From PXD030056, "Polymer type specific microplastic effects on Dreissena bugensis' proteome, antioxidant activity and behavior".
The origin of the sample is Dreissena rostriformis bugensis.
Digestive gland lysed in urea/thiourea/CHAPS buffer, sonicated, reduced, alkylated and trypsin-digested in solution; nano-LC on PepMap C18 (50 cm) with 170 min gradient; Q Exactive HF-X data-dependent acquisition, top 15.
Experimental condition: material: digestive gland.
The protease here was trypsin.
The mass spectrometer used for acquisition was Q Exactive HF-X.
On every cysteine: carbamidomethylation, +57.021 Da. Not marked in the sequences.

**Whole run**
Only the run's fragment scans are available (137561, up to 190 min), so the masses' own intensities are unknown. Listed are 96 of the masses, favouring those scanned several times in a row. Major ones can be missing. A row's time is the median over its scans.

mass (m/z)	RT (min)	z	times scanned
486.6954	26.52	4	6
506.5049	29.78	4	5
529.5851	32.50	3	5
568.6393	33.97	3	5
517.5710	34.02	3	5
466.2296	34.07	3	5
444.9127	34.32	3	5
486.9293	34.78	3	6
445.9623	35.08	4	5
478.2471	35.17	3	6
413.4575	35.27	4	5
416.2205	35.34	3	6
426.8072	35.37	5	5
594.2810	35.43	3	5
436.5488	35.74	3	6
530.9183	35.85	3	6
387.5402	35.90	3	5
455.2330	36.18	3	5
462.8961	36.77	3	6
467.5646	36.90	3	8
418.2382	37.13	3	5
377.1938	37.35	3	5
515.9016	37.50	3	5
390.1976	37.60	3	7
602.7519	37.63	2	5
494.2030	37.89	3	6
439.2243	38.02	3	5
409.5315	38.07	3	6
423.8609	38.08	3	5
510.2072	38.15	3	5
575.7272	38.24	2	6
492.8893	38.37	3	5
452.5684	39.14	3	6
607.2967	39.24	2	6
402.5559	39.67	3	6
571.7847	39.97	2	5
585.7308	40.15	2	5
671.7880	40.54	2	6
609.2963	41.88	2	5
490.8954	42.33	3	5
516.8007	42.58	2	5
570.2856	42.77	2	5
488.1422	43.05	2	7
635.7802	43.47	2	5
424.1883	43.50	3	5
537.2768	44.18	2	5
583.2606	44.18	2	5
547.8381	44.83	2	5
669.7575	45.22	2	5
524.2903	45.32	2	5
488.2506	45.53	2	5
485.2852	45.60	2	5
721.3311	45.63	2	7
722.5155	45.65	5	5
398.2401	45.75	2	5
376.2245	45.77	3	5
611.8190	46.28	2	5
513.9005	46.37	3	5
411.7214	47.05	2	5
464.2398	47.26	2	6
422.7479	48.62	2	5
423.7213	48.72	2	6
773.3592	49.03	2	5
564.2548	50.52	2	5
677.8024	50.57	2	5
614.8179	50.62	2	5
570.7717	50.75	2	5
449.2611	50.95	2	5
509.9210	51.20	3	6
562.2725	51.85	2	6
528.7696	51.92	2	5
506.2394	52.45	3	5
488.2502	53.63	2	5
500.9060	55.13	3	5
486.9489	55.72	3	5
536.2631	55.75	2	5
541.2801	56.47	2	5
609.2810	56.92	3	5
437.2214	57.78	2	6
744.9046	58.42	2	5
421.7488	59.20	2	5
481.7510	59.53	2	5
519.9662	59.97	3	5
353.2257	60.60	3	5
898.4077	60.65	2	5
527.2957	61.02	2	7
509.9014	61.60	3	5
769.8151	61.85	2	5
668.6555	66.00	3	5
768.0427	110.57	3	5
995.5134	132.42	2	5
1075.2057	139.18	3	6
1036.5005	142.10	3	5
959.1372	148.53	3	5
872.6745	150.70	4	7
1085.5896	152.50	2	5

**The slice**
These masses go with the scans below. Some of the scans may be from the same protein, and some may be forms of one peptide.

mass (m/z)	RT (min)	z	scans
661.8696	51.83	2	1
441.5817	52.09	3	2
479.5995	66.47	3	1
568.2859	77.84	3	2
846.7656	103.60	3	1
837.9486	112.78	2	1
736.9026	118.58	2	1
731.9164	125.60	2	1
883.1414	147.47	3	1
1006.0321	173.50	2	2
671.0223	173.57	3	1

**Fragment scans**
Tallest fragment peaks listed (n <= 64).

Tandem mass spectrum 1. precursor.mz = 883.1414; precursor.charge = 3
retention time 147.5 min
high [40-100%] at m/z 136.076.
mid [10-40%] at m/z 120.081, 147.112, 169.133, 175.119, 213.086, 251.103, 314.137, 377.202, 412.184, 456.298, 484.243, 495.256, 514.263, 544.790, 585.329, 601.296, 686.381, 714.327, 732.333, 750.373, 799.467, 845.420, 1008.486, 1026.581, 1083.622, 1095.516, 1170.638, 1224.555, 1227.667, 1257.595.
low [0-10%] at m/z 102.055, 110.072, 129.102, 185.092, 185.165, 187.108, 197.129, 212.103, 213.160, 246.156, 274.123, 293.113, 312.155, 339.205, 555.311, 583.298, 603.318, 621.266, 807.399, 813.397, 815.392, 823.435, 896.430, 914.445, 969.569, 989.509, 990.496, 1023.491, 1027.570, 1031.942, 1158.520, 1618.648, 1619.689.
Hits:
1. NPAEPLQGLSVVDVGSGGGLLTEPIAR with an M+1 precursor (prob. 0.99)
Protein: Ubiquinone biosynthesis O-methyltransferase, mitochondrial (DPMN_055343, A0A9D4CPT3, Dreissena polymorpha)
Interpreted peaks:
mz,ion
456.298,y4
686.381,y6
799.467,y7
1227.667,y13
412.184,b4
1083.622,y11
1170.638,y12
175.119,y1
750.373,b7
1026.581,y10
585.329,y5
102.055,Imm-E
989.509,b10-H2O
990.496,b10-NH3
807.399,b8
339.205,internal PLQ
969.569,y9
246.156,y2
212.103,b2

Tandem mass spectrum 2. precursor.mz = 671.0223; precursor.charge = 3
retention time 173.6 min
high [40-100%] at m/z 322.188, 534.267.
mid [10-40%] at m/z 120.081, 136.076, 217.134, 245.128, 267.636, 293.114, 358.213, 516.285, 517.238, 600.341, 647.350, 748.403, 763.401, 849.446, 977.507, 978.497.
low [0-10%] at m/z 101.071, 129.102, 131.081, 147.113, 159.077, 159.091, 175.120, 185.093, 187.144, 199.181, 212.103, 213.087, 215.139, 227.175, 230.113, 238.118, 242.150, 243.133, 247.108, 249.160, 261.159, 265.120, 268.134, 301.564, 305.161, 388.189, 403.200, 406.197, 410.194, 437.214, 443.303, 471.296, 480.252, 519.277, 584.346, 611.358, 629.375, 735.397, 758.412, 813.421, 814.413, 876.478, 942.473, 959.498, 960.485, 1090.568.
Hits:
1. ASPFLIEYIQTTIPDFR (prob. 0.99)
Protein: Ribose-phosphate pyrophosphokinase N-terminal domain-containing protein (DPMN_034275, A0A9D4RJL4, Dreissena polymorpha)
Interpreted peaks:
mz,ion
322.188,y2
534.267,y4
849.446,y7
748.403,y6
358.213,internal PFL
245.128,internal PF
136.076,Imm-Y
763.401,internal PFLIEY
977.507,y8
217.134,internal PF-CO
647.350,y5
267.636,y4++
517.238,y4-NH3
600.341,internal PFLIE
120.081,Imm-F
293.114,internal EY
516.285,b5
960.485,y8-NH3
159.077,b2
175.120,y1
959.498,y8-H2O
471.296,internal PFLI
265.120,internal EY-CO
101.071,Imm-Q
242.150,internal IQ
406.197,internal IEY
243.133,internal IE
437.214,y3
238.118,b3-H2O
212.103,internal QT-H2O
185.093,internal SP
403.200,b4
629.375,b6
480.252,y8-H2O++
213.087,internal PD
131.081,a2
199.181,internal LI-CO
227.175,internal LI
758.412,b7
230.113,internal QT
611.358,b6-H2O
215.139,internal TI
388.189,internal IEY-H2O
187.144,internal TI-CO
1090.568,y9
305.161,y2-NH3
261.159,internal FL

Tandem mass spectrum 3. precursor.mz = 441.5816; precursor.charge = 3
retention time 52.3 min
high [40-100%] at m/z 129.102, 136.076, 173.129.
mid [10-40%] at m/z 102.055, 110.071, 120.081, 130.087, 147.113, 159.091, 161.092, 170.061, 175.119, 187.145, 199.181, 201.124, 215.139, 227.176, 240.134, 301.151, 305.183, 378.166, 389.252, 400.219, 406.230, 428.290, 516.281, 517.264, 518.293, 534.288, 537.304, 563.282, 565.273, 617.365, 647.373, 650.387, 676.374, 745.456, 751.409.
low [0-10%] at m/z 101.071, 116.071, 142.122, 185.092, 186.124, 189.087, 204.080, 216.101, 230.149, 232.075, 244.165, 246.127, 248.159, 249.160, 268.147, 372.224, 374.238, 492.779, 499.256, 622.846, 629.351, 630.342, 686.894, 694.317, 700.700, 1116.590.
Hits:
1. GKDVYIIQTGTK (prob. 0.99)
Protein: Ribose-phosphate pyrophosphokinase N-terminal domain-containing protein (DPMN_034275, A0A9D4RJL4, Dreissena polymorpha)
Interpreted peaks:
mz,ion
129.102,y1-H2O
136.076,Imm-Y
517.264,y5-NH3
406.230,y4
647.373,y6
147.113,y1
534.288,y5
563.282,b5
516.281,y5-H2O
676.374,b6
130.087,y1-NH3
305.183,y3
301.151,b3
400.219,b4
378.166,internal DVY
186.124,b2
230.149,y2-H2O
101.071,Imm-Q
372.224,a4
116.071,y2-NH3++
248.159,y2
630.342,y6-NH3

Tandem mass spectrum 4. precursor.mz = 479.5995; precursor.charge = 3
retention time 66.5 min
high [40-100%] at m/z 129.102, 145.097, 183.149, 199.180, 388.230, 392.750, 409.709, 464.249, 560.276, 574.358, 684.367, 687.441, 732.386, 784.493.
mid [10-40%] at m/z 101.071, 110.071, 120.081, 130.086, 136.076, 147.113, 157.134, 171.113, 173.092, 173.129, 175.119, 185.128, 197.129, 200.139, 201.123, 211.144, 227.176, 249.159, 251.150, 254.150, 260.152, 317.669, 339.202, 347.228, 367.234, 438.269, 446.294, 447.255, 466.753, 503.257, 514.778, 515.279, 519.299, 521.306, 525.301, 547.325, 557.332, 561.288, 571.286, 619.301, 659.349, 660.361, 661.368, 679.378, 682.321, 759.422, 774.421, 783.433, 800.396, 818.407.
Hits:
1. EKPPLNVVGDVGGR (prob. 0.90)
Protein: Ribose-phosphate pyrophosphokinase N-terminal domain-containing protein (DPMN_034275, A0A9D4RJL4, Dreissena polymorpha)
Interpreted peaks:
mz,ion
560.276,y6
388.230,y4
175.119,y1
659.349,y7
661.368,b6-H2O
547.325,b5-H2O
503.257,y5
679.378,b6
Apparently also in the isolation window: IGRIEDVTPIPSDSTRR [z=4] - b2 171.113, y4 519.299, b6 684.367, b7 783.433, y7 818.407

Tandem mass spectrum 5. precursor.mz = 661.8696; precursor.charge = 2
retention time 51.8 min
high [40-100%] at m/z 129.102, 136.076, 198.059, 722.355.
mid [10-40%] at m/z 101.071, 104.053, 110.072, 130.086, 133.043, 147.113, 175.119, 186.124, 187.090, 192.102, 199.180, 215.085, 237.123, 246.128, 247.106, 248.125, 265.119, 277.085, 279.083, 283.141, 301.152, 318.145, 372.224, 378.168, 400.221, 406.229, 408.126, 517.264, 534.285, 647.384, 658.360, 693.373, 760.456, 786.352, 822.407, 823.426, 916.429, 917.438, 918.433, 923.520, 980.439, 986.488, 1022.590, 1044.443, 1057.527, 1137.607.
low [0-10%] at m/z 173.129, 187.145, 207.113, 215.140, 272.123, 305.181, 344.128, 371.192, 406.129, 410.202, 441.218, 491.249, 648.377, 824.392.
Same neutral mass as scan 3, at another charge. Recurring here: scan 3's b2, b3, b4, y1, y3, y4 and y5.
Hits:
1. GKDVYIIQTGTK (prob. 0.99)
Protein: Ribose-phosphate pyrophosphokinase N-terminal domain-containing protein (DPMN_034275, A0A9D4RJL4, Dreissena polymorpha)
Interpreted peaks:
mz,ion
129.102,y1-H2O
136.076,Imm-Y
923.520,y8
301.152,b3
186.124,b2
147.113,y1
760.456,y7
406.229,y4
658.360,b6-H2O
1137.607,y10
372.224,y7-NH3++
283.141,b3-H2O
1022.590,y9
130.086,y1-NH3
400.221,b4
534.285,y5
101.071,Imm-Q
378.168,internal DVY
517.264,y5-NH3
491.249,internal DVYI
305.181,y3

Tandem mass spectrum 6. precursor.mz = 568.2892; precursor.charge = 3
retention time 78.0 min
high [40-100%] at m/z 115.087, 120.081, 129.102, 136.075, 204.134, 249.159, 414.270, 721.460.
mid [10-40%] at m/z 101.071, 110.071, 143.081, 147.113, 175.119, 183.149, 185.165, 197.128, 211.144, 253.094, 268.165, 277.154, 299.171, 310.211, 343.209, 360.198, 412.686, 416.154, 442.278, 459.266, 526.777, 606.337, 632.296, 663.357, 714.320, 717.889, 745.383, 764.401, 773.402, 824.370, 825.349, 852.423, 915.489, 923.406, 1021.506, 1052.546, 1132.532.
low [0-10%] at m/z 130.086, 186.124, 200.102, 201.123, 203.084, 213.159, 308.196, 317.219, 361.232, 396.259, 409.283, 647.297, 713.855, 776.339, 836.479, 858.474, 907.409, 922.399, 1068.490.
Hits:
1. IYAMATHGLLSSDAPR (prob. 0.99)
Protein: Ribose-phosphate pyrophosphokinase N-terminal domain-containing protein (DPMN_034275, A0A9D4RJL4, Dreissena polymorpha)
Interpreted peaks:
mz,ion
136.075,Imm-Y
249.159,a2
915.489,y9
110.071,Imm-H
175.119,y1
343.209,y3
745.383,y7
632.296,y6
526.777,y10++
1052.546,y10
277.154,b2
858.474,y8
713.855,y14++
Apparently also in the isolation window: KVPVLVGSCTGFVANR [z=3] - y3 360.198, y4 459.266, y5 606.337, y6 663.357, y7 764.401, y10 1068.490

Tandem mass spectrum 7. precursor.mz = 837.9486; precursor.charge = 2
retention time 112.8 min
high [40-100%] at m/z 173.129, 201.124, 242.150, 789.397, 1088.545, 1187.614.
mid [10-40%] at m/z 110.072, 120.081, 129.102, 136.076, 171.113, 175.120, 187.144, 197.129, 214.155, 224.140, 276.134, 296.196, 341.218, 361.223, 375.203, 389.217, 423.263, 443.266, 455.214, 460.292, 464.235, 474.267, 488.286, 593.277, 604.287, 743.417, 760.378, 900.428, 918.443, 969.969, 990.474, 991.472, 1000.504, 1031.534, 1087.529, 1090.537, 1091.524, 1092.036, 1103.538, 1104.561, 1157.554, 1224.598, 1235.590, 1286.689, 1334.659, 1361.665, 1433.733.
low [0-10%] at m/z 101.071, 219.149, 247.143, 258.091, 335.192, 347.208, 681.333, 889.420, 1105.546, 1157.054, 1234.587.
Hits:
1. LGAFVVGIEPVEESTK (prob. 0.99)
Protein: Ubiquinone biosynthesis O-methyltransferase, mitochondrial (DPMN_055343, A0A9D4CPT3, Dreissena polymorpha)
Interpreted peaks:
mz,ion
1088.545,y10
789.397,y7
242.150,b3
1187.614,y11
375.203,internal GAFV
361.223,a4
276.134,internal GAF
214.155,a3
460.292,a5
918.443,y8
120.081,Imm-F
389.217,b4
171.113,b2
488.286,b5
129.102,y1-H2O
593.277,y5
1286.689,y12
224.140,b3-H2O
1031.534,y9
900.428,y8-H2O
455.214,internal EPVE
464.235,y4
335.192,y3

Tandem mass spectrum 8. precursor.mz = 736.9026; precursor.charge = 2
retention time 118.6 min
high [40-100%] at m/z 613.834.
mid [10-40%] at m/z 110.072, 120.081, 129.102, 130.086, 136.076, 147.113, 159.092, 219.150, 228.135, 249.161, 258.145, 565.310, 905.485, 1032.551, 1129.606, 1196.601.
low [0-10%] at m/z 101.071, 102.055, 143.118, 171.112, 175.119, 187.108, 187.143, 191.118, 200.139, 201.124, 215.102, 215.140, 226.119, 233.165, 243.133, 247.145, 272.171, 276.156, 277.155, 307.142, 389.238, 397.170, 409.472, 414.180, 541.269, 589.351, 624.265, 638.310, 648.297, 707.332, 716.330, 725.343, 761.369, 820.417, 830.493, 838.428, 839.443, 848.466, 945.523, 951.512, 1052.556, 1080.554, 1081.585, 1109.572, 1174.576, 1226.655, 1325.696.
Hits:
1. FVPPSDLQSILEK (prob. 0.99)
Protein: Ubiquinone biosynthesis O-methyltransferase, mitochondrial (DPMN_055343, A0A9D4CPT3, Dreissena polymorpha)
Interpreted peaks:
mz,ion
613.834,y11++
120.081,Imm-F
565.310,y10++
129.102,y1-H2O
147.113,y1
219.150,a2
1129.606,y10
130.086,y1-NH3
258.145,y2-H2O
1032.551,y9
1226.655,y11
389.238,y3
276.156,y2
638.310,internal PPSDLQ
201.124,internal SI
830.493,y7
589.351,y5
243.133,internal LE
215.140,internal LE-CO
397.170,internal PPSD
945.523,y8
247.145,b2
101.071,Imm-Q
102.055,Imm-E
Apparently also in the isolation window: IYSGFGGQIDFIR [z=2] - y1 175.119, b2 277.155, y7 848.466, y8 905.485, y9 1052.556, y10 1109.572, y11 1196.601

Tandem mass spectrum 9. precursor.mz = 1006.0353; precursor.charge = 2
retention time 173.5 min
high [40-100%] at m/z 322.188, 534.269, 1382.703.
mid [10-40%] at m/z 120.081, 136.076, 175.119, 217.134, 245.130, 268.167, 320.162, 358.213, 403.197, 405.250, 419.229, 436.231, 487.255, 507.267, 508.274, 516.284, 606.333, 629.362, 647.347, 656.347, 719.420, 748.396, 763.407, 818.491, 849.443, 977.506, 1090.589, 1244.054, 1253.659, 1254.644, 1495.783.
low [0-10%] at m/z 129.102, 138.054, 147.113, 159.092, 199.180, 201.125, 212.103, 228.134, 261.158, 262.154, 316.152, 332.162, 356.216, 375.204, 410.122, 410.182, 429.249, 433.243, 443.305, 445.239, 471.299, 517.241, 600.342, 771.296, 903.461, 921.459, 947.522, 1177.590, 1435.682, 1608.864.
Same neutral mass as scan 2, in a different charge state and at about the same time. Recurring here: that scan's y1, y2, y4, y5, y6, y7, y8 and y9.
Hits:
1. ASPFLIEYIQTTIPDFR (prob. 0.99)
Protein: Ribose-phosphate pyrophosphokinase N-terminal domain-containing protein (DPMN_034275, A0A9D4RJL4, Dreissena polymorpha)
Interpreted peaks:
mz,ion
322.188,y2
534.269,y4
1382.703,y11
358.213,internal PFL
245.130,internal PF
977.506,y8
1253.659,y10
120.081,Imm-F
1090.589,y9
1495.783,y12
849.443,y7
136.076,Imm-Y
516.284,b5
403.197,b4
175.119,y1
748.396,y6
217.134,internal PF-CO
647.347,y5
763.407,internal PFLIEY
629.362,b6
1608.864,y13
332.162,internal SPF
517.241,y4-NH3
471.299,internal PFLI
375.204,a4
921.459,b8
903.461,b8-H2O
356.216,internal LIE
600.342,internal PFLIE
228.134,a3
261.158,internal FL

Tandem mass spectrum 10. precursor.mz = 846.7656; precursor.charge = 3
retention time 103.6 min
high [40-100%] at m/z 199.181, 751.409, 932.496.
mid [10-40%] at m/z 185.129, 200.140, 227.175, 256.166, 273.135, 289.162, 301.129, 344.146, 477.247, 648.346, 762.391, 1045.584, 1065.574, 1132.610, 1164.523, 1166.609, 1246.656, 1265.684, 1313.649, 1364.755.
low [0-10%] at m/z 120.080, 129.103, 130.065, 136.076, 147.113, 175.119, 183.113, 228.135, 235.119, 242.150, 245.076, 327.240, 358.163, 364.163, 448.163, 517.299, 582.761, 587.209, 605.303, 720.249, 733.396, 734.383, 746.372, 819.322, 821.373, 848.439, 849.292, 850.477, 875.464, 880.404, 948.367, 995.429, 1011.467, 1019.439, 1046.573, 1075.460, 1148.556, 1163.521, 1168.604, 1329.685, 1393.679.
Hits:
1. LIEDSCIDEVVVTNTVPHEIQK (prob. 0.90)
Protein: Ribose-phosphate pyrophosphokinase N-terminal domain-containing protein (DPMN_034275, A0A9D4RJL4, Dreissena polymorpha)
Interpreted peaks:
mz,ion
751.409,y6
199.181,a2
227.175,b2
1166.609,y10
1265.684,y11
1364.755,y12
1065.574,y9
477.247,internal PHEI
344.146,internal DEV
129.103,y1-H2O
850.477,y7
147.113,y1
364.163,internal PHE
1075.460,b9
605.303,internal PHEIQ
517.299,y4
358.163,internal IED
733.396,y6-H2O
734.383,y6-NH3

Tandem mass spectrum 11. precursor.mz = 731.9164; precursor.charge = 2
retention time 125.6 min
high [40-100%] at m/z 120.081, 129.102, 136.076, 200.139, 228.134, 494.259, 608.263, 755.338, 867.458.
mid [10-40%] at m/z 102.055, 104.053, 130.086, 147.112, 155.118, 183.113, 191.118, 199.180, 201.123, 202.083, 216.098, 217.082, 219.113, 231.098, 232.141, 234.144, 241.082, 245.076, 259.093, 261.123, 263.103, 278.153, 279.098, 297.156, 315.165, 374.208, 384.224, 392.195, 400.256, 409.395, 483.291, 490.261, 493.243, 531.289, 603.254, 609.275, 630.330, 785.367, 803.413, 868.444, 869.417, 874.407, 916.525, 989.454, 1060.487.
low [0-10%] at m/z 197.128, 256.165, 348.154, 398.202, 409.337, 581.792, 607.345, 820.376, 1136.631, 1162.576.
Hits:
1. NIVGVIPYLPYSK (prob. 0.99)
Protein: Ribose-phosphate pyrophosphokinase N-terminal domain-containing protein (DPMN_034275, A0A9D4RJL4, Dreissena polymorpha)
Interpreted peaks:
mz,ion
200.139,a2
494.259,y4
136.076,Imm-Y
228.134,b2
129.102,y1-H2O
867.458,y7
147.112,y1
374.208,internal IPY
384.224,b4
234.144,y2
130.086,y1-NH3
483.291,b5
256.165,internal VGV
348.154,internal PYS
1136.631,y10
607.345,y5
Apparently also in the isolation window: ISNITEEEYDELFDTNMK [z=3] - b2 201.123, y2 278.153, b3 315.165, y3 392.195, y4 493.243, y6 755.338

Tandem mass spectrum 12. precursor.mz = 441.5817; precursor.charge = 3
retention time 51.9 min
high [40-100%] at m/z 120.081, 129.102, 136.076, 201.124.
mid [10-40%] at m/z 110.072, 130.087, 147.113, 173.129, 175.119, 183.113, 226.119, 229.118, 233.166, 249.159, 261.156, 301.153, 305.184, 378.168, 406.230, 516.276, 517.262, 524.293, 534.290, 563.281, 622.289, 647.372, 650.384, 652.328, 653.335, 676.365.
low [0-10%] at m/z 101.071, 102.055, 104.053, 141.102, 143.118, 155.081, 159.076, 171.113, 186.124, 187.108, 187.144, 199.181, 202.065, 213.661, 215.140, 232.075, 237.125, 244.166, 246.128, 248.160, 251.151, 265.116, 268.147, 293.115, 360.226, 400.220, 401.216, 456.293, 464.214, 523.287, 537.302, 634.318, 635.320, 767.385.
The same precursor as scan 3 and at about the same time. The peaks in common include scan 3's b5, b6, y1, y2, y3, y4, y5 and y6.
Hits:
1. GKDVYIIQTGTK (prob. 0.99)
Protein: Ribose-phosphate pyrophosphokinase N-terminal domain-containing protein (DPMN_034275, A0A9D4RJL4, Dreissena polymorpha)
Interpreted peaks:
mz,ion
129.102,y1-H2O
136.076,Imm-Y
147.113,y1
517.262,y5-NH3
647.372,y6
406.230,y4
534.290,y5
130.087,y1-NH3
563.281,b5
676.365,b6
516.276,y5-H2O
305.184,y3
301.153,b3
378.168,internal DVY
186.124,b2
400.220,b4
101.071,Imm-Q
248.160,y2

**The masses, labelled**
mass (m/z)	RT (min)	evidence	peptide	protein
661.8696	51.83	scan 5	GKDVYIIQTGTK	Ribose-phosphate pyrophosphokinase N-terminal domain-containing protein (A0A9D4RJL4)
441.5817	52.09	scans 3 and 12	GKDVYIIQTGTK	Ribose-phosphate pyrophosphokinase N-terminal domain-containing protein (A0A9D4RJL4)
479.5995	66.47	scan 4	EKPPLNVVGDVGGR	Ribose-phosphate pyrophosphokinase N-terminal domain-containing protein (A0A9D4RJL4)
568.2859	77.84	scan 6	IYAMATHGLLSSDAPR	Ribose-phosphate pyrophosphokinase N-terminal domain-containing protein (A0A9D4RJL4)
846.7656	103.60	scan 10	LIEDSCIDEVVVTNTVPHEIQK	Ribose-phosphate pyrophosphokinase N-terminal domain-containing protein (A0A9D4RJL4)
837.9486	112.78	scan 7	LGAFVVGIEPVEESTK	Ubiquinone biosynthesis O-methyltransferase, mitochondrial (A0A9D4CPT3)
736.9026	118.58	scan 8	FVPPSDLQSILEK	Ubiquinone biosynthesis O-methyltransferase, mitochondrial (A0A9D4CPT3)
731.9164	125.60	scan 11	NIVGVIPYLPYSK	Ribose-phosphate pyrophosphokinase N-terminal domain-containing protein (A0A9D4RJL4)
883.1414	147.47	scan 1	NPAEPLQGLSVVDVGSGGGLLTEPIAR with an M+1 precursor	Ubiquinone biosynthesis O-methyltransferase, mitochondrial (A0A9D4CPT3)
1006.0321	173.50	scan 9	ASPFLIEYIQTTIPDFR	Ribose-phosphate pyrophosphokinase N-terminal domain-containing protein (A0A9D4RJL4)
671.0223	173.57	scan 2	ASPFLIEYIQTTIPDFR	Ribose-phosphate pyrophosphokinase N-terminal domain-containing protein (A0A9D4RJL4)

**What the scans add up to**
- Scans 1, 7 and 8: 3 peptides of Ubiquinone biosynthesis O-methyltransferase, mitochondrial (DPMN_055343, A0A9D4CPT3, Dreissena polymorpha). These scans cover residues 78-120 and 222-234 of its 271 residues.
- Scans 2, 3, 4, 5, 6, 9, 10, 11 and 12: 6 peptides of Ribose-phosphate pyrophosphokinase N-terminal domain-containing protein (DPMN_034275, A0A9D4RJL4, Dreissena polymorpha). These scans cover residues 56-67, 90-102, 152-168, 233-246 and 276-313 of its 352 residues.